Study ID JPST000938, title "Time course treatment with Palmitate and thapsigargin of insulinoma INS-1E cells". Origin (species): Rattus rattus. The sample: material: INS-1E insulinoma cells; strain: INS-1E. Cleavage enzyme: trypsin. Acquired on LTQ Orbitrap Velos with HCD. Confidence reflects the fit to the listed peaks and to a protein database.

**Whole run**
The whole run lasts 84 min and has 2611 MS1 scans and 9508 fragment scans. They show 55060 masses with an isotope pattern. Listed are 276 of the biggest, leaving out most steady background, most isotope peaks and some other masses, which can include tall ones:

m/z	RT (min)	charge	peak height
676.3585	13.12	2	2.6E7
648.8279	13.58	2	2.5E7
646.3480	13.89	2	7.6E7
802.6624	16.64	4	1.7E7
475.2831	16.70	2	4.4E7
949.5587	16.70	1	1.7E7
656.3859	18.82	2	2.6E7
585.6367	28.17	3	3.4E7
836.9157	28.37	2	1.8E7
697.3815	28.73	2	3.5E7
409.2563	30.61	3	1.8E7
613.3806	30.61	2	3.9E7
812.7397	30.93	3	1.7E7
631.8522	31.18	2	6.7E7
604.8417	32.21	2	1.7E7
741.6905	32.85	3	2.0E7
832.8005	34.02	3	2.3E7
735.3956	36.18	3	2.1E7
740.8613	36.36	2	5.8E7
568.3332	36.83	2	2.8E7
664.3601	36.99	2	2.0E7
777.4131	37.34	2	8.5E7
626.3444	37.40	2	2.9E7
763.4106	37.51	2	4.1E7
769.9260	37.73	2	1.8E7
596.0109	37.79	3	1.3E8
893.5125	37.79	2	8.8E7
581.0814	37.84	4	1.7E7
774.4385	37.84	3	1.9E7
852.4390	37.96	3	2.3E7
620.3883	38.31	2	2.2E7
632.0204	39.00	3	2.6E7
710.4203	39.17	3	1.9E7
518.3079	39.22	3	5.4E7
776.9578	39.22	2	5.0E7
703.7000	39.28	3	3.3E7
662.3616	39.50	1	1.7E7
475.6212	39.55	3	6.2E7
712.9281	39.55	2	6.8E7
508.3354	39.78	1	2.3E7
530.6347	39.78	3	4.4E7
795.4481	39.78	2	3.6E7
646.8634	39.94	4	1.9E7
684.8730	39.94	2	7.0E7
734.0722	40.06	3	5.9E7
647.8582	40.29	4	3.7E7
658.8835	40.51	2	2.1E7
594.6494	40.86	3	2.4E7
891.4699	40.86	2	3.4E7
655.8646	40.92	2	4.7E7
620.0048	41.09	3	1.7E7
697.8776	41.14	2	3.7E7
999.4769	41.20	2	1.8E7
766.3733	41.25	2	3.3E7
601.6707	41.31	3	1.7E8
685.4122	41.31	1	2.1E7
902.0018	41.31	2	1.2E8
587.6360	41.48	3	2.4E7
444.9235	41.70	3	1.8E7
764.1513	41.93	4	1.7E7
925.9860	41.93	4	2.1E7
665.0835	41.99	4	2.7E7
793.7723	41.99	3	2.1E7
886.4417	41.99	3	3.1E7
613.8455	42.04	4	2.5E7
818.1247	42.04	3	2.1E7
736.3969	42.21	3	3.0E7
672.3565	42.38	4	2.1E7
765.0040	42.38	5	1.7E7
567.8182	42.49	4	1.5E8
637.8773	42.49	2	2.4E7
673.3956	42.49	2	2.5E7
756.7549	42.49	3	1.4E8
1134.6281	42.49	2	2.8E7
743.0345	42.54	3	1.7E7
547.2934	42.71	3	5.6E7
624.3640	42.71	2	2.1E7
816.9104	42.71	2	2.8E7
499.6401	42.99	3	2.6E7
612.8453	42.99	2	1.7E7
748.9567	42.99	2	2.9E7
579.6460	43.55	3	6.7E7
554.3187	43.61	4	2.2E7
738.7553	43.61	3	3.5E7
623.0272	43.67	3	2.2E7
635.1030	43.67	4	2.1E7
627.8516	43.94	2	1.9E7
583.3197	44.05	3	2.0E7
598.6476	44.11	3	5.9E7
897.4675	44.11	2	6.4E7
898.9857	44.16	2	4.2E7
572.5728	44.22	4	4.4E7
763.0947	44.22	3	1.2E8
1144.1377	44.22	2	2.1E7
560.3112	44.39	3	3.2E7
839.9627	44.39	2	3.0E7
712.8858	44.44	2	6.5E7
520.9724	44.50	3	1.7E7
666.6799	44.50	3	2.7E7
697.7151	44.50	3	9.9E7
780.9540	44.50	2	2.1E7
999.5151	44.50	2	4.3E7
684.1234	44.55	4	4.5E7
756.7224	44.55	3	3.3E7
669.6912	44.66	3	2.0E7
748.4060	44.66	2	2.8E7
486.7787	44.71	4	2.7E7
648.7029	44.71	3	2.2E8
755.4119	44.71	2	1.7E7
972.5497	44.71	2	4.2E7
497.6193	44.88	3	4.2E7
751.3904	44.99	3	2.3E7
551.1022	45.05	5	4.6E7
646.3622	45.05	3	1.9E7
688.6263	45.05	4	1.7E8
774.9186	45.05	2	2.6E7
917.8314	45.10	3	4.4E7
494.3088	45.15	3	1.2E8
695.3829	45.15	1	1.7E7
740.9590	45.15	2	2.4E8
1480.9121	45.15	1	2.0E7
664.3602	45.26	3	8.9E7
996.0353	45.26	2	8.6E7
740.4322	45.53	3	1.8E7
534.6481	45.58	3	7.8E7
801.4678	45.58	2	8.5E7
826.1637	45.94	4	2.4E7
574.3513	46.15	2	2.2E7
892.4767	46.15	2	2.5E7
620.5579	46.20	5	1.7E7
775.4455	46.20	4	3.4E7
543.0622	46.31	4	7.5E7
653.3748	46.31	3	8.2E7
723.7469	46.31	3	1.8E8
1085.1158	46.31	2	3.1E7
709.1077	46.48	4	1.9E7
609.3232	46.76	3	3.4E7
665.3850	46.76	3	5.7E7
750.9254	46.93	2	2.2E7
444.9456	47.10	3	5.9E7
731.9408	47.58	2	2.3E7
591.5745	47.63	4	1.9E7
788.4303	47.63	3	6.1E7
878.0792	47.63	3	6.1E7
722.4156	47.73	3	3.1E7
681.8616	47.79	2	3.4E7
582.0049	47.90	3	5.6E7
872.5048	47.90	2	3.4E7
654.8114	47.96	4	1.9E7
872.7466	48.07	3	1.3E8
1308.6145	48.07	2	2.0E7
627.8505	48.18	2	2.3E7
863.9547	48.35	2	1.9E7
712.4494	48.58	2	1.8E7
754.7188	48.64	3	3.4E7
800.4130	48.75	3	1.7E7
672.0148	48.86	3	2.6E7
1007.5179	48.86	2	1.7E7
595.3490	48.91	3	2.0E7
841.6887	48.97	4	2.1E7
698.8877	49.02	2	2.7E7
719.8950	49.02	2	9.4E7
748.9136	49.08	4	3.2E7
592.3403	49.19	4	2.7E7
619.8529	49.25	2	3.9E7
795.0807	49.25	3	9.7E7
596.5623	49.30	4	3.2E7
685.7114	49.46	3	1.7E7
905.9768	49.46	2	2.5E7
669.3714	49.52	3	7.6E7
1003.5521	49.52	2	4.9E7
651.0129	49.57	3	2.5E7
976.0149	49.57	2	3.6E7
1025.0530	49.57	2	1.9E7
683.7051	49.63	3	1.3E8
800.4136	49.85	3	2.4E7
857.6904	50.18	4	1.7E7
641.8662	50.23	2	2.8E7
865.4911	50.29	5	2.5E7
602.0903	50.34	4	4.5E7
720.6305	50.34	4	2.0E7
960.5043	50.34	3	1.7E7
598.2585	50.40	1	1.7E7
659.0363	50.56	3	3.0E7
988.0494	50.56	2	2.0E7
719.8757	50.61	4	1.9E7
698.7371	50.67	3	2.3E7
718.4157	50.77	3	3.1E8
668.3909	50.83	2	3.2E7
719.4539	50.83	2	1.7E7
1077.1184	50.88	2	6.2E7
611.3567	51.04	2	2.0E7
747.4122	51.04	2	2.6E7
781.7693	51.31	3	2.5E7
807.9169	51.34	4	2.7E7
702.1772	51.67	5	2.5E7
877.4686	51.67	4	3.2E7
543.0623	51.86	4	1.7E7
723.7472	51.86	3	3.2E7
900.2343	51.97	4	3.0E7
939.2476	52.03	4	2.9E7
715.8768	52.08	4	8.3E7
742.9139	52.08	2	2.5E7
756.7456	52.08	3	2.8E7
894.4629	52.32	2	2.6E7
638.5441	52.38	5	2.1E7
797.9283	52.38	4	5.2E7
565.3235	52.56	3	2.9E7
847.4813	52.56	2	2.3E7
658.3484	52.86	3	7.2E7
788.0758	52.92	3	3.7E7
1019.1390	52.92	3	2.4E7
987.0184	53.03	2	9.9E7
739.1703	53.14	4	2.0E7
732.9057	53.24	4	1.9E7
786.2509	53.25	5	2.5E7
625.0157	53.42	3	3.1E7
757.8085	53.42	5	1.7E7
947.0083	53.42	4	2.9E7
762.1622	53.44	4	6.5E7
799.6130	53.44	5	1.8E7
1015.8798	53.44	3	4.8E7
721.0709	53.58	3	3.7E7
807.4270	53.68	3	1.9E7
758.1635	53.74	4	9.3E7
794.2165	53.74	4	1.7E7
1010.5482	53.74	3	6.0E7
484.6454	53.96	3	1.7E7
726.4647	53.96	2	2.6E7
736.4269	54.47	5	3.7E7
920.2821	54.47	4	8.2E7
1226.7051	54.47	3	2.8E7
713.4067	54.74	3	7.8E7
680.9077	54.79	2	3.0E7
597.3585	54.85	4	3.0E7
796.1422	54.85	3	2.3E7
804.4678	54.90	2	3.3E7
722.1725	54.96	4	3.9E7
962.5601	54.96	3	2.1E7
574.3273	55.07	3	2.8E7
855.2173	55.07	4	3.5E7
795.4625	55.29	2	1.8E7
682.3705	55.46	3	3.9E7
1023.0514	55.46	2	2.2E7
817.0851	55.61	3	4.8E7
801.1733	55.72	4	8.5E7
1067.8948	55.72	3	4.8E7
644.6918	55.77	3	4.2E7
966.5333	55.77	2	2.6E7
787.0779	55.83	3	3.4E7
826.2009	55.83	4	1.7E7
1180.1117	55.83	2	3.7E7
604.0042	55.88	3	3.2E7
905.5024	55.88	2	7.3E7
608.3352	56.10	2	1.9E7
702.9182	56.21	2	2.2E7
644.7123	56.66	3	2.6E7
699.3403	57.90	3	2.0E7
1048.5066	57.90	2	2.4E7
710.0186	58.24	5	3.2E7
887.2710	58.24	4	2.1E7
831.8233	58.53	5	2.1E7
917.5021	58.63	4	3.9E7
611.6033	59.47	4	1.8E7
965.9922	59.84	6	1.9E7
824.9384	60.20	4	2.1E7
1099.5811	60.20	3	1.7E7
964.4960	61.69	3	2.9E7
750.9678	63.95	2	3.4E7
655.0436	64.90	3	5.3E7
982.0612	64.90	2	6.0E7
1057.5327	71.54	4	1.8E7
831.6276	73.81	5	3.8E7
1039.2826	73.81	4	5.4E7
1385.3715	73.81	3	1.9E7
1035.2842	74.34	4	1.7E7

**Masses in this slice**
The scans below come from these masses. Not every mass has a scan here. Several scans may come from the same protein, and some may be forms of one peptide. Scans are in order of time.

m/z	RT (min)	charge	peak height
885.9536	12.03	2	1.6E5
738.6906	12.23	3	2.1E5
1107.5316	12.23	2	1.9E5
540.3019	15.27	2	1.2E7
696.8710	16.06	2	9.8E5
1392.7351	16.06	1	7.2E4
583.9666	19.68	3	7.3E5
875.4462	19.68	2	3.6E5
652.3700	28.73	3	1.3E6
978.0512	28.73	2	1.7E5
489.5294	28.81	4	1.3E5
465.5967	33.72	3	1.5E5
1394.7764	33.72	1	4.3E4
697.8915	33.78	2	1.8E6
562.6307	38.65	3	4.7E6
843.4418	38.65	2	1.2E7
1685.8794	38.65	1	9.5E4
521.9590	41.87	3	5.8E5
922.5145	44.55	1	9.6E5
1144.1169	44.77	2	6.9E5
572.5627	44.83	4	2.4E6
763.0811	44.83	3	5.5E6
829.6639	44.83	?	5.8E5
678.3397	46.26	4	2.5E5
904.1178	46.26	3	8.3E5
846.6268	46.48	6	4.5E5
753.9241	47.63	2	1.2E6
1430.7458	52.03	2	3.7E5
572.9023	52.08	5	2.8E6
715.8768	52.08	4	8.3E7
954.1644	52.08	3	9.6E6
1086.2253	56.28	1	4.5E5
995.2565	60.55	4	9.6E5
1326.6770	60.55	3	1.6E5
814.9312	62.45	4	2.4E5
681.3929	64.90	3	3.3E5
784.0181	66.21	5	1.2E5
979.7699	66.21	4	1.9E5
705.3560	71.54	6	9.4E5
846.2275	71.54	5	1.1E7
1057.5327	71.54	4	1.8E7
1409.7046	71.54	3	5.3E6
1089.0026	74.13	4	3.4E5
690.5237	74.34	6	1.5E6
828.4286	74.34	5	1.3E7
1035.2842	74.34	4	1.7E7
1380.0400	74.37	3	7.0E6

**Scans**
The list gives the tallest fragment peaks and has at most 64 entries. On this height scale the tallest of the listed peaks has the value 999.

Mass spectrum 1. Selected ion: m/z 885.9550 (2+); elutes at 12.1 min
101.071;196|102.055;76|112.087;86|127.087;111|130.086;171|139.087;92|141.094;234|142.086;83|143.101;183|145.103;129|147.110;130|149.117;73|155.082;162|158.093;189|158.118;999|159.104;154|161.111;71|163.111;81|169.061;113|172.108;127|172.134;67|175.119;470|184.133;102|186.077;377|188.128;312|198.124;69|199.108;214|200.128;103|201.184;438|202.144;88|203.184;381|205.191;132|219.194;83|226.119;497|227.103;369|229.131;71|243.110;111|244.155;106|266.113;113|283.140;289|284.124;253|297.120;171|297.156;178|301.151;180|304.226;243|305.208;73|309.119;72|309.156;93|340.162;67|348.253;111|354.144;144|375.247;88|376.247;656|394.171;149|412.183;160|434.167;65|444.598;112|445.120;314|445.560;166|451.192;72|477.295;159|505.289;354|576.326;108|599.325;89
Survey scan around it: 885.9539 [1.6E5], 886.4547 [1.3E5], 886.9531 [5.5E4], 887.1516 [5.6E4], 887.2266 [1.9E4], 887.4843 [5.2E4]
Interpretation: (itraq8)-AEAPEGQGQGPQAAR
Conf.: 90%
From: Protein phosphatase 1 regulatory subunit (Ppp1r12c, A0A0G2K4R1, Rattus norvegicus)
Assigned peaks:
175.119,y1
599.325,y6
376.247,b1
505.289,b2
576.326,b3
158.093,y1-NH3
229.131,y2-NH3
348.253,a1
477.295,a2
101.071,immonium Q
102.055,immonium E
112.087,immonium R-NH3
305.208,whole tag

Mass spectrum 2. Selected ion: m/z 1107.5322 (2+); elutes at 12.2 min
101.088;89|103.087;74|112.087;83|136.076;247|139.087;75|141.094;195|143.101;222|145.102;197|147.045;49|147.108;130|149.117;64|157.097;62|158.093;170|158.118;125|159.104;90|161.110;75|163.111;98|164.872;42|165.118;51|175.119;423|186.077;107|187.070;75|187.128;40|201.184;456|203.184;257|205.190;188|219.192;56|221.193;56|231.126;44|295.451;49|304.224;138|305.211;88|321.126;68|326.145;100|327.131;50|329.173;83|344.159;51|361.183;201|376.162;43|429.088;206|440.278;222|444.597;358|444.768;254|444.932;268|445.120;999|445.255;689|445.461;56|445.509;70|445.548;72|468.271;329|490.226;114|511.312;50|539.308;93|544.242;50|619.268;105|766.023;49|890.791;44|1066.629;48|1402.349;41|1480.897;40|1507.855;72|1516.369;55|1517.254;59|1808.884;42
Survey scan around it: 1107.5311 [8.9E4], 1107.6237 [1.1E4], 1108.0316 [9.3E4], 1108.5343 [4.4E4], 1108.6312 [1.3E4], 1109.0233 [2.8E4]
Interpretation: (itraq8)-YAM(ox)M(ox)QDK(itraq8)SEEGER
Conf.: 99%
From: Death domain-associated protein 6 (Daxx, Q8VIB2, Rattus norvegicus)
Assigned peaks:
175.119,y1
361.183,y3
490.226,y4
619.268,y5
468.271,b1
539.308,b2
158.093,y1-NH3
344.159,y3-NH3
440.278,a1
112.087,immonium R-NH3
136.076,immonium Y
305.211,whole tag

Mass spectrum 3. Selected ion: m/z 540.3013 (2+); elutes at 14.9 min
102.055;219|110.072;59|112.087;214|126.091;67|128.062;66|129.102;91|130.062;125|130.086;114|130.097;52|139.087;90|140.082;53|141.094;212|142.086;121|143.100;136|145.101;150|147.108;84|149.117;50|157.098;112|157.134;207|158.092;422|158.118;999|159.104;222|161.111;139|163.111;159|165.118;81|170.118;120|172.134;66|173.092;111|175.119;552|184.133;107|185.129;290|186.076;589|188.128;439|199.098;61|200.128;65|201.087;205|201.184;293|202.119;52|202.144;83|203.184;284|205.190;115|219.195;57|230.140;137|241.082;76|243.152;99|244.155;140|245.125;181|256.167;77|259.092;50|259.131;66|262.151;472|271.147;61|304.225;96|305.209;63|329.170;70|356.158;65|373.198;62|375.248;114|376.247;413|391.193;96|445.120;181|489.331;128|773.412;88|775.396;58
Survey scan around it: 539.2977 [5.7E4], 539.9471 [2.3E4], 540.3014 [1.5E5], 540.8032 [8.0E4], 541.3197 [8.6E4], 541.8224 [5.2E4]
Interpretation: (itraq8)-ALAEESR
Conf.: 80%
Could also be: (itraq8)-AELAESR (prob. 10%)
The evidence is split between these peptides.
From: Ccdc126 protein (Ccdc126, F7ERE0, Rattus norvegicus), if the peptide is right
Assigned peaks (top candidate):
175.119,y1
262.151,y2
391.193,y3
376.247,b1
489.331,b2
158.092,y1-NH3
245.125,y2-NH3
102.055,immonium E
112.087,immonium R-NH3
305.209,whole tag

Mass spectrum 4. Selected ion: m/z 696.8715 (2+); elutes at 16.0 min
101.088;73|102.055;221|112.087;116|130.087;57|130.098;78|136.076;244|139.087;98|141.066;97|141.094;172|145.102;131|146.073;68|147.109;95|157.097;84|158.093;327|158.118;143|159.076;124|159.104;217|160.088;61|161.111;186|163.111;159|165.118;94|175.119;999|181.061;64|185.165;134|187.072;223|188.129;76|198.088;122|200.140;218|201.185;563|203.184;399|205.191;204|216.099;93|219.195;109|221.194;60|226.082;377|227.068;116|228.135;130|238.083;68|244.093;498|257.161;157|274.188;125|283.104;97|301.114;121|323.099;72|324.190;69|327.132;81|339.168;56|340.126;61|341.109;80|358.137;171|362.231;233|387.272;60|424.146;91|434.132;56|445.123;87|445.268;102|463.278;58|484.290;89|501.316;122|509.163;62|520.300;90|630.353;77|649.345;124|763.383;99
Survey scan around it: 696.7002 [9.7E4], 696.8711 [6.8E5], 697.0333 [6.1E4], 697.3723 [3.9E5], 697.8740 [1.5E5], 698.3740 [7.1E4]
Interpretation: (itraq8)-GTGENENLVR
Conf.: 99%
From: PHD finger protein 14 (Phf14, A0A8I6ASZ4, Rattus norvegicus)
Assigned peaks:
175.119,y1
274.188,y2
387.272,y3
501.316,y4
630.353,y5
362.231,b1
463.278,b2
520.300,b3
649.345,b4
763.383,b5
158.093,y1-NH3
257.161,y2-NH3
484.290,y4-NH3
445.268,b2-H2O
283.104,internal GEN-H2O
301.114,internal GEN
340.126,internal NEN-H2O
358.137,internal NEN
102.055,immonium E
112.087,immonium R-NH3

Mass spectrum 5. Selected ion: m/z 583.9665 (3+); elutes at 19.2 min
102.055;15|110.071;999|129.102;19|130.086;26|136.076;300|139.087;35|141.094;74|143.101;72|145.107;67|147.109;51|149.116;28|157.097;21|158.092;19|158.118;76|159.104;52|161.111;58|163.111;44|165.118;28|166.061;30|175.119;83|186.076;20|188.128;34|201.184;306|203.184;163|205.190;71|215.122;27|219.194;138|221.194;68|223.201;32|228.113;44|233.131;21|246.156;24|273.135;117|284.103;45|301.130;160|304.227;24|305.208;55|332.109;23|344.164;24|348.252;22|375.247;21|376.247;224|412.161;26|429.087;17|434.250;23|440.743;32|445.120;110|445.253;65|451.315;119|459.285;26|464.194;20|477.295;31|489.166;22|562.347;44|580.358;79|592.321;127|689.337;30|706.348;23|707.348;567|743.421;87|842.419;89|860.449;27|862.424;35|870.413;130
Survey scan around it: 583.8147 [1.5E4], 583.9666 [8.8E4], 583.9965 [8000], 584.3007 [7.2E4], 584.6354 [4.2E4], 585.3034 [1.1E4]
Interpretation: (itraq8)-ATDDYHYEK(itraq8)
Conf.: 99%
From: Uncharacterized protein RGD1305178 (C3h9orf78, A6JU12, Rattus norvegicus)
Assigned peaks:
451.315,y1
580.358,y2
743.421,y3
440.743,y4++
376.247,b1
477.295,b2
592.321,b3
707.348,b4
870.413,b5
562.347,y2-H2O
459.285,b2-H2O
689.337,b4-H2O
348.252,a1
842.419,a5
273.135,internal YH-CO
301.130,internal YH
332.109,internal TDD
464.194,internal YHY
102.055,immonium E
110.071,immonium H
136.076,immonium Y
305.208,whole tag

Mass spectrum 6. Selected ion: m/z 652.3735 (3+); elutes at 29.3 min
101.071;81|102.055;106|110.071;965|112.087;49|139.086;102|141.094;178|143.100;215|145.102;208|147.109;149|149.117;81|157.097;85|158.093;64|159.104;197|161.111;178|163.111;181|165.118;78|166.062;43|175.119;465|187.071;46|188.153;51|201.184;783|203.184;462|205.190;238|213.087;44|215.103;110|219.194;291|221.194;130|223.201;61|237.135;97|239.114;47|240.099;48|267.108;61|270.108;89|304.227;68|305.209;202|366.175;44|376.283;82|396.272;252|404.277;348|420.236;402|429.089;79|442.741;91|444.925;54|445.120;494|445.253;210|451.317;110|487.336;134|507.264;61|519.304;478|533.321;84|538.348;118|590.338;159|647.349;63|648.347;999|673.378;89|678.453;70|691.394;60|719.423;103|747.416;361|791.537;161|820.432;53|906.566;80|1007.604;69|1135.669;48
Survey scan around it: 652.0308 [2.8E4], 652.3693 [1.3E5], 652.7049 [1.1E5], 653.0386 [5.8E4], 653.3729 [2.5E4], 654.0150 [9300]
Interpretation: (itraq8)-VDATEQTDLAK(itraq8)R
Conf.: 99%
From: Protein disulfide-isomerase A4 (Pdia4, P38659, Rattus norvegicus)
Assigned peaks:
175.119,y1
678.453,y3
791.537,y4
396.272,y4++
906.566,y5
1007.604,y6
1135.669,y7
404.277,b1
519.304,b2
590.338,b3
691.394,b4
820.432,b5
158.093,y1-NH3
673.378,b4-H2O
376.283,a1
101.071,immonium Q
102.055,immonium E
112.087,immonium R-NH3
305.209,whole tag

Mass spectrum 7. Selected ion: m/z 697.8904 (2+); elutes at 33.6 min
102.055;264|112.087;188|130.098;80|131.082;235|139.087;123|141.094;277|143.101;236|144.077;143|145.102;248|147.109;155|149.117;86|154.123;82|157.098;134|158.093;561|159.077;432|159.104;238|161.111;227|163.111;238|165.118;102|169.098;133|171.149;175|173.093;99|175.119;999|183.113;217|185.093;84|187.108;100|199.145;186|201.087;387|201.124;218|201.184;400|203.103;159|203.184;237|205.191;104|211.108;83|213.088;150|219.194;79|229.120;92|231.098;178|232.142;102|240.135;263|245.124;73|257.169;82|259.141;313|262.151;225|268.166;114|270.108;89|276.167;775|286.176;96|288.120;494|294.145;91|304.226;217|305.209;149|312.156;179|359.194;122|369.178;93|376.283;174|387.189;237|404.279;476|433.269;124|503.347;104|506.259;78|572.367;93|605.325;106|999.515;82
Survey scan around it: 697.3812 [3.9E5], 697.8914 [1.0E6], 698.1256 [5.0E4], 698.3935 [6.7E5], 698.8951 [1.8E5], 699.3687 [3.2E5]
Interpretation: (itraq8)-VVSAEVTETR
Conf.: 99%
From: UBL fusion protein SDE2 (Sde2, Q5BJN8, Rattus norvegicus)
Assigned peaks:
175.119,y1
276.167,y2
506.259,y4
605.325,y5
404.279,b1
503.347,b2
158.093,y1-NH3
259.141,y2-NH3
572.367,b3-H2O
376.283,a1
270.108,internal SAE-H2O
288.120,internal SAE
387.189,internal VSAE
102.055,immonium E
112.087,immonium R-NH3
305.209,whole tag

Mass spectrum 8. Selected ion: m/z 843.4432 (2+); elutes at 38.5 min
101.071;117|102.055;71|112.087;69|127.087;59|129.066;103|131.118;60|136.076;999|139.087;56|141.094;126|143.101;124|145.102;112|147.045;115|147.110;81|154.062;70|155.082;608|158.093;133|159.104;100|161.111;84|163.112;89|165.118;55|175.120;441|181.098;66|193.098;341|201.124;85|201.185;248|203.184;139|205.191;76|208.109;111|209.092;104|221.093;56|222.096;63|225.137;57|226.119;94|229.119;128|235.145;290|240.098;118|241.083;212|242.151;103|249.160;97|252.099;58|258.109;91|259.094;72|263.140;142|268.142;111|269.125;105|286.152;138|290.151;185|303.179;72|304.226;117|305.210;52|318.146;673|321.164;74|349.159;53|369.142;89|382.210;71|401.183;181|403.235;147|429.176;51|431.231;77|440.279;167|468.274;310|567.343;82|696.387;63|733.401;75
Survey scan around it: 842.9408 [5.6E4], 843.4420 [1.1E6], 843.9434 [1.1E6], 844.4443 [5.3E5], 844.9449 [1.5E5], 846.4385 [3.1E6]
Interpretation: (itraq8)-YVEEQPGYLQR
Conf.: 99%
From: MICOS complex subunit (Apool, A6IV95, Rattus norvegicus)
Assigned peaks:
175.120,y1
303.179,y2
733.401,y6
431.231,y7++
468.274,b1
567.343,b2
696.387,b3
158.093,y1-NH3
286.152,y2-NH3
440.279,a1
318.146,internal PGY
101.071,immonium Q
102.055,immonium E
112.087,immonium R-NH3
136.076,immonium Y
305.210,whole tag

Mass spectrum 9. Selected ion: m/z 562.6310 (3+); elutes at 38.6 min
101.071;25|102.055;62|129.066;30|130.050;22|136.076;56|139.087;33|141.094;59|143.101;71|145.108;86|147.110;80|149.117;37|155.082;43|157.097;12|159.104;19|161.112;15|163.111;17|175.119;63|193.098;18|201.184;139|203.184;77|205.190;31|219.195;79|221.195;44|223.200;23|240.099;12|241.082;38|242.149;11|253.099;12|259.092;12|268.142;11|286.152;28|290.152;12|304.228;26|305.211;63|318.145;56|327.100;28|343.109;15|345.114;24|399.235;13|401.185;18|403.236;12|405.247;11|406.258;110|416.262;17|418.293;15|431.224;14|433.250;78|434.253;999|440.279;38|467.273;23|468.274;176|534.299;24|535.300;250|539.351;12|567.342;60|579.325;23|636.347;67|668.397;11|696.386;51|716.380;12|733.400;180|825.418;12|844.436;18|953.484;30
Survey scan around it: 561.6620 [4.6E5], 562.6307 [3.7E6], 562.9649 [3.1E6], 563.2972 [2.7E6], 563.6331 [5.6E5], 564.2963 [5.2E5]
The same neutral mass as scan 8, at another charge and at about the same time. Shared peaks include scan 8's b1, b2, b3, y1, y6 and y7++.
Interpretation: (itraq8)-YVEEQPGYLQR
Conf.: 99%
From: MICOS complex subunit (Apool, A6IV95, Rattus norvegicus)
Assigned peaks:
175.119,y1
416.262,y3
579.325,y4
636.347,y5
733.400,y6
431.224,y7++
468.274,b1
567.342,b2
696.386,b3
825.418,b4
953.484,b5
286.152,y2-NH3
399.235,y3-NH3
716.380,y6-NH3
844.436,y7-NH3
440.279,a1
539.351,a2
668.397,a3
318.145,internal PGY
101.071,immonium Q
102.055,immonium E
136.076,immonium Y
305.211,whole tag

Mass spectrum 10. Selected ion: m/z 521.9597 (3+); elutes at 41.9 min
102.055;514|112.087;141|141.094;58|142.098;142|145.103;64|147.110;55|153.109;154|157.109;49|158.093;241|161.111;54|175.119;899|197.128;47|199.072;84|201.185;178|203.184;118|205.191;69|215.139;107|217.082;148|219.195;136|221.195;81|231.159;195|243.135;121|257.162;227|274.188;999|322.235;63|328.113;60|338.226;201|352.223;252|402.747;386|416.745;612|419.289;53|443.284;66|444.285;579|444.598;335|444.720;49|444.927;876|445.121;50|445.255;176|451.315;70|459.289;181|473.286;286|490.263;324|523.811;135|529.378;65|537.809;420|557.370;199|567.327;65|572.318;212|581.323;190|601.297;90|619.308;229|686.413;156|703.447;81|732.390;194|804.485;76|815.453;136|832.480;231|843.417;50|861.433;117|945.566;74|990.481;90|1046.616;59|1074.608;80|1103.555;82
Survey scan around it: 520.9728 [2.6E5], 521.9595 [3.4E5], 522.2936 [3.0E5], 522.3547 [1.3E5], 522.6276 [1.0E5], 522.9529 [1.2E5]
Interpretation: (itraq8)-RIEELESEVR
Conf.: 99%
From: Homer protein homolog 2 (Homer2, O88801, Rattus norvegicus)
Assigned peaks:
175.119,y1
274.188,y2
490.263,y4
619.308,y5
732.390,y6
861.433,y7
990.481,y8
1103.555,y9
231.159,b1++
703.447,b3
352.223,b3++
832.480,b4
416.745,b4++
945.566,b5
473.286,b5++
1074.608,b6
537.809,b6++
581.323,b7++
157.109,y1-H2O
158.093,y1-NH3
257.162,y2-NH3
601.297,y5-H2O
843.417,y7-H2O
557.370,b2-NH3
686.413,b3-NH3
815.453,b4-NH3
572.318,b7-H2O++
804.485,a4
1046.616,a6
199.072,internal ES-H2O
215.139,internal IE-CO
217.082,internal ES
243.135,internal IE
102.055,immonium E
112.087,immonium R-NH3

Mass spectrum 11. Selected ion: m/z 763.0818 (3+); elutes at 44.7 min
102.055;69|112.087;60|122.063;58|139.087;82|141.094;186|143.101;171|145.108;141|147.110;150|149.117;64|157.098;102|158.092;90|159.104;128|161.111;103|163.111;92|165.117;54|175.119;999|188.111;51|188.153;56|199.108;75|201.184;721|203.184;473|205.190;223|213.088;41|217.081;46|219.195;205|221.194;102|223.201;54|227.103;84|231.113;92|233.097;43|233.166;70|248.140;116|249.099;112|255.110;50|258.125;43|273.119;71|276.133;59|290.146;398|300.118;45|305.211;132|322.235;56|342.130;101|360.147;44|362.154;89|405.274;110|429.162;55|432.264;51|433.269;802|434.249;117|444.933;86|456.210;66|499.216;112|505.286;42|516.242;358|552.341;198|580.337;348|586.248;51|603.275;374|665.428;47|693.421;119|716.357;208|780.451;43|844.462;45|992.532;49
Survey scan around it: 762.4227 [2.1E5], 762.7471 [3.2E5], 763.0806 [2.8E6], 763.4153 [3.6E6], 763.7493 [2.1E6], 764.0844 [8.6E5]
Interpretation: (itraq8)-QFLSETEK(itraq8)LSPEDR
Conf.: 99%
From: Ubiquitin carboxyl-terminal hydrolase isozyme L1 (Uchl1, Q00981, Rattus norvegicus)
Assigned peaks:
175.119,y1
290.146,y2
516.242,y4
603.275,y5
716.357,y6
433.269,b1
580.337,b2
693.421,b3
780.451,b4
158.092,y1-NH3
273.119,y2-NH3
499.216,y4-NH3
586.248,y5-NH3
992.532,b6-H2O
405.274,a1
552.341,a2
665.428,a3
199.108,internal PE-CO
217.081,internal SE
227.103,internal PE
342.130,internal PED
429.162,internal SPED
102.055,immonium E
112.087,immonium R-NH3
305.211,whole tag

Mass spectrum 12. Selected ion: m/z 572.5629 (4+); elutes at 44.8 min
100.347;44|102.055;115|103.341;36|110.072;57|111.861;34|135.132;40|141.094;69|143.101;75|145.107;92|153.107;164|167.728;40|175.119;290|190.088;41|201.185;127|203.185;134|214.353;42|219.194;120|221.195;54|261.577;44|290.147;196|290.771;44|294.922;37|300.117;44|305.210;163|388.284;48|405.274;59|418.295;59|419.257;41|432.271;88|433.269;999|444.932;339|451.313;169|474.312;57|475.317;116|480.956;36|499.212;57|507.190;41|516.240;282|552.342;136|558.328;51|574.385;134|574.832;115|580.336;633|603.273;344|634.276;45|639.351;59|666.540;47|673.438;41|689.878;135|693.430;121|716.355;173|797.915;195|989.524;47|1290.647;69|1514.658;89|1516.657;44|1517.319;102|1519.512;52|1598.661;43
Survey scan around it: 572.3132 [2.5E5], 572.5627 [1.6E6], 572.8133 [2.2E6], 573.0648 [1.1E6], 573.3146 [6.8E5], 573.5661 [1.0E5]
The same neutral mass as scan 11, in a different charge state and at about the same time. Shared peaks include that scan's b1, b2, b3, y1, y2, y4, y5 and y6.
Interpretation: (itraq8)-QFLSETEK(itraq8)LSPEDR
Conf.: 99%
From: Ubiquitin carboxyl-terminal hydrolase isozyme L1 (Uchl1, Q00981, Rattus norvegicus)
Assigned peaks:
175.119,y1
290.147,y2
516.240,y4
603.273,y5
716.355,y6
574.832,y7++
639.351,y8++
689.878,y9++
797.915,y11++
433.269,b1
580.336,b2
693.430,b3
499.212,y4-NH3
405.274,a1
552.342,a2
102.055,immonium E
305.210,whole tag

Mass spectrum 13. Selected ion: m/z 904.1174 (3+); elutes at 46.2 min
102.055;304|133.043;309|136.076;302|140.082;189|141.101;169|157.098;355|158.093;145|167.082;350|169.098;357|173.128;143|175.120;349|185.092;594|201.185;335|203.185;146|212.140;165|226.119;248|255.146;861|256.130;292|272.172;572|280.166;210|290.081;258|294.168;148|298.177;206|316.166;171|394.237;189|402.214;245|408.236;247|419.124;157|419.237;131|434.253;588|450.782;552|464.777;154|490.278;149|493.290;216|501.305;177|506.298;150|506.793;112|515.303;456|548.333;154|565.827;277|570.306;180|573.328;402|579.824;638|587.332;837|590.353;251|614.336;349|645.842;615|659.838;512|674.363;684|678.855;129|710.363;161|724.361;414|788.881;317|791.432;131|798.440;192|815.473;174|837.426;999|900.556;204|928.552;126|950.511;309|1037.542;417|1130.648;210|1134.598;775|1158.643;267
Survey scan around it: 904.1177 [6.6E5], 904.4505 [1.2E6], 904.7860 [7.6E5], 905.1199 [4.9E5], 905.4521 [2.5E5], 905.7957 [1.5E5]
Interpretation: (itraq8)-ERPQLTEC(cam)EEPSIYSPAFPR
Conf.: 99%
From: Membrane-associated phosphatidylinositol transfer protein 1 (Pitpnm1, Q5U2N3, Rattus norvegicus)
Assigned peaks:
175.120,y1
272.172,y2
419.237,y3
490.278,y4
587.332,y5
294.168,y5++
674.363,y6
837.426,y7
950.511,y8
1037.542,y9
1134.598,y10
434.253,b1
590.353,b2
815.473,b4
408.236,b4++
928.552,b5
464.777,b5++
515.303,b6++
1158.643,b7
579.824,b7++
659.838,b8++
724.361,b9++
788.881,b10++
158.093,y1-NH3
255.146,y2-NH3
402.214,y3-NH3
570.306,y5-NH3
573.328,b2-NH3
798.440,b4-NH3
506.298,b6-H2O++
506.793,b6-NH3++
900.556,a5
1130.648,a7
141.101,internal PA-CO
157.098,internal PS-CO
167.082,internal PS-H2O
169.098,internal PA
185.092,internal PS
226.119,internal PQ
256.130,internal SPA
280.166,internal PSI-H2O
290.081,internal EC(cam)
298.177,internal PSI
316.166,internal PAF
419.124,internal EC(cam)E
102.055,immonium E
133.043,immonium C(cam)
136.076,immonium Y

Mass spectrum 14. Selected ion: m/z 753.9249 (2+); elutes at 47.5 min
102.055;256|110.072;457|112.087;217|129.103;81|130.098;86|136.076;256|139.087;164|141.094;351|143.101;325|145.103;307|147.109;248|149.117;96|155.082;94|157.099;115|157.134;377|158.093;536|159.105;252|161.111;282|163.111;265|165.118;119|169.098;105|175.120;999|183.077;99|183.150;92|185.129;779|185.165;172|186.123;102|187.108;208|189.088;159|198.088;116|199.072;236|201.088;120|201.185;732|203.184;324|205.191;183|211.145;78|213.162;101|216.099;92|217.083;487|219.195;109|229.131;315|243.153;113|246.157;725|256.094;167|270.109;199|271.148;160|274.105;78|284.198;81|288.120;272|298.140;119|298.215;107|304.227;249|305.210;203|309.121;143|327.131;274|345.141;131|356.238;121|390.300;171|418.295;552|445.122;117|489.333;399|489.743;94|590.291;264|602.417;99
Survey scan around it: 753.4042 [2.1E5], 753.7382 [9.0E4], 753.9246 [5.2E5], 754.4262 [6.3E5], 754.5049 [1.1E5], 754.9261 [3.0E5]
Interpretation: (itraq8)-IALVSEAGSEAR
Conf.: 99%
From: Transmembrane protein 63a (Tmem63a, A0A0G2JVY4, Rattus norvegicus)
Assigned peaks:
175.120,y1
246.157,y2
590.291,y6
418.295,b1
489.333,b2
602.417,b3
158.093,y1-NH3
229.131,y2-NH3
390.300,a1
198.088,internal AGS-H2O
216.099,internal AGS
256.094,internal GSE-H2O
270.109,internal SEA-H2O
274.105,internal GSE
284.198,internal ALV
288.120,internal SEA
345.141,internal SEAG
102.055,immonium E
112.087,immonium R-NH3
305.210,whole tag

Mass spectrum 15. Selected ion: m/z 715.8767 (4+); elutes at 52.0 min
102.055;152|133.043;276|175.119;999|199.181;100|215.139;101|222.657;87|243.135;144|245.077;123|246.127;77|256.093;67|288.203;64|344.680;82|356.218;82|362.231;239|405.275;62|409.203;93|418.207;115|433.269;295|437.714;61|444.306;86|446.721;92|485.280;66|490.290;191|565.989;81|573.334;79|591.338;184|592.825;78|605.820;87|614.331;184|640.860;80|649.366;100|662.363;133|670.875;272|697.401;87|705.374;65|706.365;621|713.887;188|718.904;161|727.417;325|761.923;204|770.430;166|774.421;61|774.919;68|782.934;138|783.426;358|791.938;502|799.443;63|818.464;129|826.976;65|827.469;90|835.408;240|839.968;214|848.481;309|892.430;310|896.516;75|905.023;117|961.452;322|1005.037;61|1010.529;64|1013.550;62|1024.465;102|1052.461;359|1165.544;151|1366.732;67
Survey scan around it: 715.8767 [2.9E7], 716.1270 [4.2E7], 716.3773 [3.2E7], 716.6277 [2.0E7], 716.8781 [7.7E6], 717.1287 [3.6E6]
Interpretation: (itraq8)-GAGTDEGC(cam)LIEILASRNPEEIRR
Conf.: 99%
From: Annexin A4 (Anxa4, P55260, Rattus norvegicus)
Assigned peaks:
175.119,y1
444.306,y3
222.657,y3++
799.443,y6
614.331,y10++
670.875,y11++
727.417,y12++
485.280,y12+++
791.938,y13++
848.481,y14++
565.989,y14+++
905.023,y15++
1013.550,y17++
362.231,b1
433.269,b2
490.290,b3
591.338,b4
706.365,b5
835.408,b6
892.430,b7
1052.461,b8
1165.544,b9
605.820,y10-NH3++
662.363,y11-NH3++
718.904,y12-NH3++
782.934,y13-H2O++
783.426,y13-NH3++
839.968,y14-NH3++
896.516,y15-NH3++
1005.037,y17-NH3++
405.275,a2
1024.465,a8
215.139,internal IE-CO
243.135,internal IE
245.077,internal DE
356.218,internal LIE
102.055,immonium E
133.043,immonium C(cam)

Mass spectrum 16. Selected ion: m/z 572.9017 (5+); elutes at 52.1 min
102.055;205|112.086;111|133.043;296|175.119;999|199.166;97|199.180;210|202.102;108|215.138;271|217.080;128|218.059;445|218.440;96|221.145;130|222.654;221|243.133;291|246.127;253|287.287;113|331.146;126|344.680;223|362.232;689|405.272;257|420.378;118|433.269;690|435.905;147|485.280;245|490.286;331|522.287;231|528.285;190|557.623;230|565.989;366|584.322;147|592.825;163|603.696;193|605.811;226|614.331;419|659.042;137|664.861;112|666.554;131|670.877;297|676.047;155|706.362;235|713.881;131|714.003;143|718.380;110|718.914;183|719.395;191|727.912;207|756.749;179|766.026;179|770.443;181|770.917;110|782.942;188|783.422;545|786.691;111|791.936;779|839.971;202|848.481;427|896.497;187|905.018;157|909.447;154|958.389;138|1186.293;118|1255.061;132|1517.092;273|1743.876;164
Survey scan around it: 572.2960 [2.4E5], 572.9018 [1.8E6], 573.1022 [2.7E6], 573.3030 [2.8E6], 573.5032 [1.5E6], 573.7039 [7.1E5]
Same neutral mass as scan 15, in a different charge state and at about the same time. The peaks in common include scan 15's y3++, y10++, y11++, y12+++, y13++, y14++, y14+++ and y15++.
Interpretation: (itraq8)-GAGTDEGC(cam)LIEILASRNPEEIRR
Conf.: 99%
From: Annexin A4 (Anxa4, P55260, Rattus norvegicus)
Assigned peaks:
175.119,y1
222.654,y3++
614.331,y10++
670.877,y11++
485.280,y12+++
791.936,y13++
528.285,y13+++
848.481,y14++
565.989,y14+++
905.018,y15++
603.696,y15+++
676.047,y17+++
362.232,b1
433.269,b2
490.286,b3
706.362,b5
605.811,y10-NH3++
718.914,y12-NH3++
782.942,y13-H2O++
783.422,y13-NH3++
839.971,y14-NH3++
896.497,y15-NH3++
405.272,a2
215.138,internal IE-CO
217.080,internal TD
218.059,internal GC(cam)
243.133,internal IE
331.146,internal GC(cam)L
102.055,immonium E
112.086,immonium R-NH3
133.043,immonium C(cam)

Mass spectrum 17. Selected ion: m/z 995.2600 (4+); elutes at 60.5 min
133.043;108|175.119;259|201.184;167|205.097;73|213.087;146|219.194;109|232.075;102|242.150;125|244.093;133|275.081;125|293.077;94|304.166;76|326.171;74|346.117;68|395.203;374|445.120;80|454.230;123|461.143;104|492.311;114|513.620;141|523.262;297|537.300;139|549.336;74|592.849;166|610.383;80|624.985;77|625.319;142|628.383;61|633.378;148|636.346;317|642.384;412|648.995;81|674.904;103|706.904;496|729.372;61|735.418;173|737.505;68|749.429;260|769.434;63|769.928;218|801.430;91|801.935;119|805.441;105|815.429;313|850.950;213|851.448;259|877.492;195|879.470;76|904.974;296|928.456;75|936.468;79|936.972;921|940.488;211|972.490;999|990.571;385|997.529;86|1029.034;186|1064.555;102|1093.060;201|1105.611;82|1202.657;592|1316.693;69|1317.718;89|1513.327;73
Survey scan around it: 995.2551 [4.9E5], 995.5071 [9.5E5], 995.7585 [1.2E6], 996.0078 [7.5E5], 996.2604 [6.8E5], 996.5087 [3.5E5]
Interpretation: (itraq8)-K(itraq8)M(ox)VNSVEGC(cam)AGDALAGFVAC(cam)NPDLQLLQGYR
Conf.: 99%
From: Triokinase/FMN cyclase (Tkfc, Q4KLZ6, Rattus norvegicus)
Assigned peaks:
175.119,y1
395.203,y3
523.262,y4
636.346,y5
749.429,y6
877.492,y7
990.571,y8
1105.611,y9
1202.657,y10
1316.693,y11
737.505,b1
492.311,b3++
549.336,b4++
592.849,b5++
642.384,b6++
706.904,b7++
735.418,b8++
815.429,b9++
850.950,b10++
879.470,b11++
936.972,b12++
972.490,b13++
1029.034,b14++
1064.555,b15++
1093.060,b16++
633.378,b6-H2O++
928.456,b12-NH3++
205.097,internal GF
213.087,internal PD
232.075,internal C(cam)A
242.150,internal LQ
244.093,internal AGD
275.081,internal C(cam)N
304.166,internal GFV
326.171,internal PDL
346.117,internal AC(cam)N
454.230,internal PDLQ
133.043,immonium C(cam)
851.448,b10++ M+1
1317.718,y11 M+1

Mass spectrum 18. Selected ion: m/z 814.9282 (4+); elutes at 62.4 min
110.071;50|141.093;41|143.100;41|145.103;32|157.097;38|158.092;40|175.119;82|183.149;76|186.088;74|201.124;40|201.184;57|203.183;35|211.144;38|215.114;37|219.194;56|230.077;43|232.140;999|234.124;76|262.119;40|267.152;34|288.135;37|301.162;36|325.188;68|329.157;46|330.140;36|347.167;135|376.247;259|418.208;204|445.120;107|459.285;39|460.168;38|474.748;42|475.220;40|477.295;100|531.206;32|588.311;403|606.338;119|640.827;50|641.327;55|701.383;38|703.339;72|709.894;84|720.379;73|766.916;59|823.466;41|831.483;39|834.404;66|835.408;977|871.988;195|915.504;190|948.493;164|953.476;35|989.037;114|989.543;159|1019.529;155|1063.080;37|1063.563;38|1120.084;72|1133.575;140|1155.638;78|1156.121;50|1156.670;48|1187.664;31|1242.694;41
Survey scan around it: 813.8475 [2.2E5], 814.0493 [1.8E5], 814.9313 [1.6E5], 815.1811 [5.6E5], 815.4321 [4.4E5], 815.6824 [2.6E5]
Interpretation: (itraq8)-ATENDIANFFSPLNPIRVHIDIGADGR
Conf.: 99%
From: Heterogeneous nuclear ribonucleoprotein H3 (Hnrnph3, D4ABK7, Rattus norvegicus)
Assigned peaks:
175.119,y1
232.140,y2
347.167,y3
418.208,y4
475.220,y5
588.311,y6
703.339,y7
953.476,y9
709.894,y13++
766.916,y14++
823.466,y15++
871.988,y16++
915.504,y17++
989.037,y18++
376.247,b1
477.295,b2
606.338,b3
720.379,b4
835.408,b5
948.493,b6
1019.529,b7
1133.575,b8
158.092,y1-NH3
215.114,y2-NH3
329.157,y3-H2O
330.140,y3-NH3
701.383,y13-NH3++
459.285,b2-H2O
183.149,internal PL-CO
186.088,internal AN
211.144,internal PL
230.077,internal ND
234.124,internal NF-CO
262.119,internal NF
325.188,internal PLN
460.168,internal TEND
110.071,immonium H
989.543,y18++ M+1

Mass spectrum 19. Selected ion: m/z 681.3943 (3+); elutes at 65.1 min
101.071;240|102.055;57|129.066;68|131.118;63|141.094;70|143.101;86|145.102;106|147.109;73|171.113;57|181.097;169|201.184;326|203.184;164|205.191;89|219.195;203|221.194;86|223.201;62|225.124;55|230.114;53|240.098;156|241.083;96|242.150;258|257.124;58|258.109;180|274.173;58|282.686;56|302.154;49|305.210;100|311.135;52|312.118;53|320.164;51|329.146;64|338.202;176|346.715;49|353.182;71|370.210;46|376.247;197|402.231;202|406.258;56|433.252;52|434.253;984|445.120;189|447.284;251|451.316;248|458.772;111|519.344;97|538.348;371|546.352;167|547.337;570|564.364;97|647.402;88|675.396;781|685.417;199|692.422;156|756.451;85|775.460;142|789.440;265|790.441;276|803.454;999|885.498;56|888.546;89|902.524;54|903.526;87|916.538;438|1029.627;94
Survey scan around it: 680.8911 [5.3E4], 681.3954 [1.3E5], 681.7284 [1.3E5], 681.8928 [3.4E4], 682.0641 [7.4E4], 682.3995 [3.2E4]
Interpretation: (itraq8)-ELQQLLQEAFSK(itraq8)
Conf.: 99%
From: Meiosis regulator and mRNA stability factor 1 (Marf1, Q8VIG2, Rattus norvegicus)
Assigned peaks:
451.316,y1
538.348,y2
685.417,y3
756.451,y4
885.498,y5
434.253,b1
547.337,b2
675.396,b3
803.454,b4
916.538,b5
1029.627,b6
406.258,a1
519.344,a2
647.402,a3
775.460,a4
888.546,a5
230.114,internal QE-CO
240.098,internal QE-H2O
242.150,internal LQ
257.124,internal QQ
258.109,internal QE
311.135,internal QEA-H2O
329.146,internal QEA
370.210,internal LQQ
101.071,immonium Q
102.055,immonium E
305.210,whole tag

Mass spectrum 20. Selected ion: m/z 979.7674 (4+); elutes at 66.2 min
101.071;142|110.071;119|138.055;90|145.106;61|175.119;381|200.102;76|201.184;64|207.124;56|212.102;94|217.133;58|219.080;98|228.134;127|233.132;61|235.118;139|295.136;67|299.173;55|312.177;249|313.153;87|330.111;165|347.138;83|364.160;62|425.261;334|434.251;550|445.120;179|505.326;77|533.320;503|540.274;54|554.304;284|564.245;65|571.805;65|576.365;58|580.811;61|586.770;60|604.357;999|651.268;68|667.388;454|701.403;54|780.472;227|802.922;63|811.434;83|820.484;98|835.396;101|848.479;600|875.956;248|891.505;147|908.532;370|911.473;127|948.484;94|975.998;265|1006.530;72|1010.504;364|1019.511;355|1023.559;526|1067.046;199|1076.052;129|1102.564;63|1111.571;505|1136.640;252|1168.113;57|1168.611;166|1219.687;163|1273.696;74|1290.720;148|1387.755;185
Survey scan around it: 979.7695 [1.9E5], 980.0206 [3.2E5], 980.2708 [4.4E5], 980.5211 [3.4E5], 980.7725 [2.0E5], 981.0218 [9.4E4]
Interpretation: (itraq8)-EVAPFPNTLNPHEAESLALVQAM(ox)IDQILELHR
Conf.: 99%
From: Hexosaminidase D (Hexd, F1LR76, Rattus norvegicus)
Assigned peaks:
175.119,y1
312.177,y2
425.261,y3
554.304,y4
667.388,y5
780.472,y6
908.532,y7
1023.559,y8
1136.640,y9
434.251,b1
533.320,b2
604.357,b3
848.479,b5
1273.696,b9
1387.755,b10
811.434,b12++
875.956,b13++
911.473,b14++
975.998,b15++
1019.511,b16++
1076.052,b17++
1111.571,b18++
1168.113,b19++
891.505,y7-NH3
1006.530,y8-NH3
1219.687,y10-CH4SO
1290.720,y11-CH4SO
802.922,b12-NH3++
1010.504,b16-H2O++
1067.046,b17-H2O++
1102.564,b18-H2O++
505.326,a2
576.365,a3
820.484,a5
200.102,internal QA
207.124,internal PH-CO
212.102,internal PN
219.080,internal AM(ox)
228.134,internal LN
235.118,internal PH
295.136,internal PNT-H2O
299.173,internal VQA
313.153,internal PNT
347.138,internal QAM(ox)
364.160,internal PHE
540.274,internal PNTLN
564.245,internal PHEAE
651.268,internal PHEAES
101.071,immonium Q
110.071,immonium H

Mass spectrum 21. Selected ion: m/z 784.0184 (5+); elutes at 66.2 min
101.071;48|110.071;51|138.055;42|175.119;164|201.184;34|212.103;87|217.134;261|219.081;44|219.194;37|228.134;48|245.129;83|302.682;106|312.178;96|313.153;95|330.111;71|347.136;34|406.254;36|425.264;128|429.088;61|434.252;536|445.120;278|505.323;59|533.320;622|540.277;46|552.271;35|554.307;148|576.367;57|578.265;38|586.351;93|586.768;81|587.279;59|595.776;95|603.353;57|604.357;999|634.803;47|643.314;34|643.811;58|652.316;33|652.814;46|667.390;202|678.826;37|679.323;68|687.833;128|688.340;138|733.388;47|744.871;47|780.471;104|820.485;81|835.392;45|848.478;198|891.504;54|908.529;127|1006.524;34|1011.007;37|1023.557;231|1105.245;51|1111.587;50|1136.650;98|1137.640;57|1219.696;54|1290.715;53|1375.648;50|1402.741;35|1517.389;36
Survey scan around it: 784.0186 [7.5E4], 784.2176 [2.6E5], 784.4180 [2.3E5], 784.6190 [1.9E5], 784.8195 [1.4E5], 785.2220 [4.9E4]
The same neutral mass as scan 20, at another charge and at about the same time. Recurring here: scan 20's y2, y3, y4, y5, y6, y7, y8 and y9.
Interpretation: (itraq8)-EVAPFPNTLNPHEAESLALVQAM(ox)IDQILELHR
Conf.: 90%
From: Hexosaminidase D (Hexd, F1LR76, Rattus norvegicus)
Assigned peaks:
175.119,y1
312.178,y2
425.264,y3
554.307,y4
667.390,y5
780.471,y6
908.529,y7
1023.557,y8
1136.650,y9
434.252,b1
533.320,b2
604.357,b3
848.478,b5
1111.587,b18++
891.504,y7-NH3
1006.524,y8-NH3
1290.715,y11-CH4SO
733.388,y12-NH3++
586.351,b3-H2O
1011.007,b16-NH3++
406.254,a1
505.323,a2
576.367,a3
820.485,a5
212.103,internal PN
217.134,internal PF-CO
219.081,internal AM(ox)
228.134,internal LN
245.129,internal PF
313.153,internal PNT
347.136,internal QAM(ox)
540.277,internal PNTLN
101.071,immonium Q
110.071,immonium H
1137.640,y9 M+1

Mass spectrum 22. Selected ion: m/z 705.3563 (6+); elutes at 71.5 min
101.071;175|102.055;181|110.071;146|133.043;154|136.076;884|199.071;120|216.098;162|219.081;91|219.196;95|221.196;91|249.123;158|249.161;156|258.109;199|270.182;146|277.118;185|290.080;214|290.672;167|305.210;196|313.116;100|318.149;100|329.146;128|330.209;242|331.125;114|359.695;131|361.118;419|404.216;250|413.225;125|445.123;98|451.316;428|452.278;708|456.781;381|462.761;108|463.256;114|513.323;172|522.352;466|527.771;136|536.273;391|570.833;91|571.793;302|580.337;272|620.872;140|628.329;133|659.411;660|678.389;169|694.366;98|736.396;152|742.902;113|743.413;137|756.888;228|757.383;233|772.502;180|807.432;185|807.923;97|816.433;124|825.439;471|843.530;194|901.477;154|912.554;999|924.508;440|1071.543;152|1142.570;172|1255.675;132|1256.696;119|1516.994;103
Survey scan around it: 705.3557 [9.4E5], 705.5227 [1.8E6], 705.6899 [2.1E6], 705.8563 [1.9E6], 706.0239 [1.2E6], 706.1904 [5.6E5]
Interpretation: (itraq8)-FQSSAVM(ox)ALQEAC(cam)ESYLVGLFEDTNLC(cam)AIHAK(itraq8)
Conf.: 90%
From: a variant or close relative of Histone H3 (H3c13, A6KLN8, Rattus norvegicus)
Assigned peaks:
451.316,y1
522.352,y2
659.411,y3
330.209,y3++
772.502,y4
843.530,y5
452.278,b1
580.337,b2
825.439,b5
924.508,b6
1071.543,b7
1142.570,b8
1255.675,b9
736.396,b4-H2O
807.432,b5-H2O
216.098,internal QS
219.081,internal M(ox)A
249.123,internal FE-CO
258.109,internal QE
270.182,internal LVG
277.118,internal FE
290.080,internal C(cam)E
313.116,internal DTN-H2O
318.149,internal AVM(ox)
329.146,internal QEA
331.125,internal DTN
361.118,internal EAC(cam)
463.256,internal SYLV
101.071,immonium Q
102.055,immonium E
110.071,immonium H
133.043,immonium C(cam)
136.076,immonium Y
305.210,whole tag
1256.696,b9 M+1

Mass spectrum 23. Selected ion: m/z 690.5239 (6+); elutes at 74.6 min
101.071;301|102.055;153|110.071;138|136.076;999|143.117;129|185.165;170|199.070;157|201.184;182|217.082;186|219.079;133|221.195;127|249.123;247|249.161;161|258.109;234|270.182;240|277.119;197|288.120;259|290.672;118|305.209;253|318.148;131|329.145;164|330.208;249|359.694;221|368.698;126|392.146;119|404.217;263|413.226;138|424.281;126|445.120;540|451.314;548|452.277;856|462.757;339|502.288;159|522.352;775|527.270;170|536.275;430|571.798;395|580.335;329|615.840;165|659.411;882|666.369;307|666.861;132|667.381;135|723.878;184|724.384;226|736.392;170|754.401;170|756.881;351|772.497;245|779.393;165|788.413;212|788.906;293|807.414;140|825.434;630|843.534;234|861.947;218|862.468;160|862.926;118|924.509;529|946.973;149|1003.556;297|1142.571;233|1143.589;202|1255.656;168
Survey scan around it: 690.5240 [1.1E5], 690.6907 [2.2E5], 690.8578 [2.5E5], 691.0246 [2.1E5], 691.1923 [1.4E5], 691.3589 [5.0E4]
Interpretation: (itraq8)-FQSSAVM(ox)ALQEASEAYLVGLFEDTNLC(cam)AIHAK(itraq8)
Conf.: 99%
From: Histone H3 (H3c13, A6KLN8, Rattus norvegicus)
Assigned peaks:
451.314,y1
522.352,y2
659.411,y3
330.208,y3++
772.497,y4
843.534,y5
1003.556,y6
502.288,y6++
615.840,y8++
666.369,y9++
723.878,y10++
788.413,y11++
861.947,y12++
946.973,y14++
452.277,b1
580.335,b2
667.381,b3
754.401,b4
825.434,b5
924.509,b6
1142.571,b8
1255.656,b9
779.393,y11-H2O++
736.392,b4-H2O
807.414,b5-H2O
424.281,a1
199.070,internal SE-H2O
217.082,internal SE
219.079,internal M(ox)A
249.123,internal FE-CO
258.109,internal QE
270.182,internal LVG
277.119,internal FE
288.120,internal EAS
318.148,internal AVM(ox)
329.145,internal QEA
392.146,internal FED
101.071,immonium Q
102.055,immonium E
110.071,immonium H
136.076,immonium Y
305.209,whole tag
666.861,y9++ M+1
724.384,y10++ M+1
788.906,y11++ M+1
1143.589,b8 M+1

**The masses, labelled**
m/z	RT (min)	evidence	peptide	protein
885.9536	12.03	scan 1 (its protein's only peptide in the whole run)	(itraq8)-AEAPEGQGQGPQAAR	Ppp1r12c (rests on one peptide)
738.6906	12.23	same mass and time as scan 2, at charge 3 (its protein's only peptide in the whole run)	(itraq8)-YAM(ox)M(ox)QDK(itraq8)SEEGER	Daxx (rests on one peptide)
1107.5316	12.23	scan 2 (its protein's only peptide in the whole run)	(itraq8)-YAM(ox)M(ox)QDK(itraq8)SEEGER	Daxx (rests on one peptide)
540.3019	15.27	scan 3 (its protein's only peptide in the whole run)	(itraq8)-ALAEESR (uncertain)	Ccdc126, if the peptide is right (rests on one peptide)
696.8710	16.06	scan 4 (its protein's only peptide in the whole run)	(itraq8)-GTGENENLVR	Phf14 (rests on one peptide)
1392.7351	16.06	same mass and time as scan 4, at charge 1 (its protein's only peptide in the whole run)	(itraq8)-GTGENENLVR	Phf14 (rests on one peptide)
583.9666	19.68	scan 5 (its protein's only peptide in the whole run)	(itraq8)-ATDDYHYEK(itraq8)	C3h9orf78 (rests on one peptide)
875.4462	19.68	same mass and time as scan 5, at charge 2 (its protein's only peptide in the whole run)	(itraq8)-ATDDYHYEK(itraq8)	C3h9orf78 (rests on one peptide)
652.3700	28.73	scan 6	(itraq8)-VDATEQTDLAK(itraq8)R	Pdia4
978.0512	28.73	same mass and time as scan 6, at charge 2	(itraq8)-VDATEQTDLAK(itraq8)R	Pdia4
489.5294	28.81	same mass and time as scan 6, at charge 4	(itraq8)-VDATEQTDLAK(itraq8)R	Pdia4
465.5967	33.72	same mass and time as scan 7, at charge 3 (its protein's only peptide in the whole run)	(itraq8)-VVSAEVTETR	Sde2 (rests on one peptide)
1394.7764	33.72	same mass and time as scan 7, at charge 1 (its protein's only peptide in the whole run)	(itraq8)-VVSAEVTETR	Sde2 (rests on one peptide)
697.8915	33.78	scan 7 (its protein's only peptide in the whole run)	(itraq8)-VVSAEVTETR	Sde2 (rests on one peptide)
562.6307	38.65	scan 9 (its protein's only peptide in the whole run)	(itraq8)-YVEEQPGYLQR	Apool (rests on one peptide)
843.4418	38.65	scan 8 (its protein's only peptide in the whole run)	(itraq8)-YVEEQPGYLQR	Apool (rests on one peptide)
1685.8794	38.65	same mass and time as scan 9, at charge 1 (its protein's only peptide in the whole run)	(itraq8)-YVEEQPGYLQR	Apool (rests on one peptide)
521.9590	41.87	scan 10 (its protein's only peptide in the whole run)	(itraq8)-RIEELESEVR	Homer2 (rests on one peptide)
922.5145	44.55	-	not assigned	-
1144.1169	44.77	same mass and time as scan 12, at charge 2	(itraq8)-QFLSETEK(itraq8)LSPEDR	Uchl1
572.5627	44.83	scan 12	(itraq8)-QFLSETEK(itraq8)LSPEDR	Uchl1
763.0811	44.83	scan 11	(itraq8)-QFLSETEK(itraq8)LSPEDR	Uchl1
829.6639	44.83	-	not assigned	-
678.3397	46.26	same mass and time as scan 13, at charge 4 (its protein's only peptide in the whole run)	(itraq8)-ERPQLTEC(cam)EEPSIYSPAFPR	Pitpnm1 (rests on one peptide)
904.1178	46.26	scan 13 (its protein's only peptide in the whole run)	(itraq8)-ERPQLTEC(cam)EEPSIYSPAFPR	Pitpnm1 (rests on one peptide)
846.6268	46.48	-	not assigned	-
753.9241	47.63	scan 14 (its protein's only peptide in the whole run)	(itraq8)-IALVSEAGSEAR	Tmem63a (rests on one peptide)
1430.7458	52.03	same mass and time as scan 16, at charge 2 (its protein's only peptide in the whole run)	(itraq8)-GAGTDEGC(cam)LIEILASRNPEEIRR	Anxa4 (rests on one peptide)
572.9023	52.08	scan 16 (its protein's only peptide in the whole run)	(itraq8)-GAGTDEGC(cam)LIEILASRNPEEIRR	Anxa4 (rests on one peptide)
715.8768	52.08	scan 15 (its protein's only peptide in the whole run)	(itraq8)-GAGTDEGC(cam)LIEILASRNPEEIRR	Anxa4 (rests on one peptide)
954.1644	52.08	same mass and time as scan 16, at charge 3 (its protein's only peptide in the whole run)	(itraq8)-GAGTDEGC(cam)LIEILASRNPEEIRR	Anxa4 (rests on one peptide)
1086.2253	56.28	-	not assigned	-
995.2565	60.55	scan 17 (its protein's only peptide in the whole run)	(itraq8)-K(itraq8)M(ox)VNSVEGC(cam)AGDALAGFVAC(cam)NPDLQLLQGYR	Tkfc (rests on one peptide)
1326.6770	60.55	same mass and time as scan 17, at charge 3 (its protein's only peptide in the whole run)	(itraq8)-K(itraq8)M(ox)VNSVEGC(cam)AGDALAGFVAC(cam)NPDLQLLQGYR	Tkfc (rests on one peptide)
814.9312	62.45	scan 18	(itraq8)-ATENDIANFFSPLNPIRVHIDIGADGR	Hnrnph3
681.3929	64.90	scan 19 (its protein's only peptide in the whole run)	(itraq8)-ELQQLLQEAFSK(itraq8)	Marf1 (rests on one peptide)
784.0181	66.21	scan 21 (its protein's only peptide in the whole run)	(itraq8)-EVAPFPNTLNPHEAESLALVQAM(ox)IDQILELHR	Hexd (rests on one peptide)
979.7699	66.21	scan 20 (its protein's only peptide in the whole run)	(itraq8)-EVAPFPNTLNPHEAESLALVQAM(ox)IDQILELHR	Hexd (rests on one peptide)
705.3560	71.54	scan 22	(itraq8)-FQSSAVM(ox)ALQEAC(cam)ESYLVGLFEDTNLC(cam)AIHAK(itraq8)	a variant or close relative of H3c13
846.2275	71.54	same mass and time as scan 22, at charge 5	(itraq8)-FQSSAVM(ox)ALQEAC(cam)ESYLVGLFEDTNLC(cam)AIHAK(itraq8)	a variant or close relative of H3c13
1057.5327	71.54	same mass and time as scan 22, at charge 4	(itraq8)-FQSSAVM(ox)ALQEAC(cam)ESYLVGLFEDTNLC(cam)AIHAK(itraq8)	a variant or close relative of H3c13
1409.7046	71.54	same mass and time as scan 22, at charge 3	(itraq8)-FQSSAVM(ox)ALQEAC(cam)ESYLVGLFEDTNLC(cam)AIHAK(itraq8)	a variant or close relative of H3c13
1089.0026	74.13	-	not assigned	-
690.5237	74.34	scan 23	(itraq8)-FQSSAVM(ox)ALQEASEAYLVGLFEDTNLC(cam)AIHAK(itraq8)	H3c13
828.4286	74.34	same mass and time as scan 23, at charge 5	(itraq8)-FQSSAVM(ox)ALQEASEAYLVGLFEDTNLC(cam)AIHAK(itraq8)	H3c13
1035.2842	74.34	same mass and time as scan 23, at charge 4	(itraq8)-FQSSAVM(ox)ALQEASEAYLVGLFEDTNLC(cam)AIHAK(itraq8)	H3c13
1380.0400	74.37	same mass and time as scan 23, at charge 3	(itraq8)-FQSSAVM(ox)ALQEASEAYLVGLFEDTNLC(cam)AIHAK(itraq8)	H3c13

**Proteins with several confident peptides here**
- Scans 22 and 23: 2 peptides of Histone H3 (H3c13, A6KLN8, Rattus norvegicus) or of its close relatives.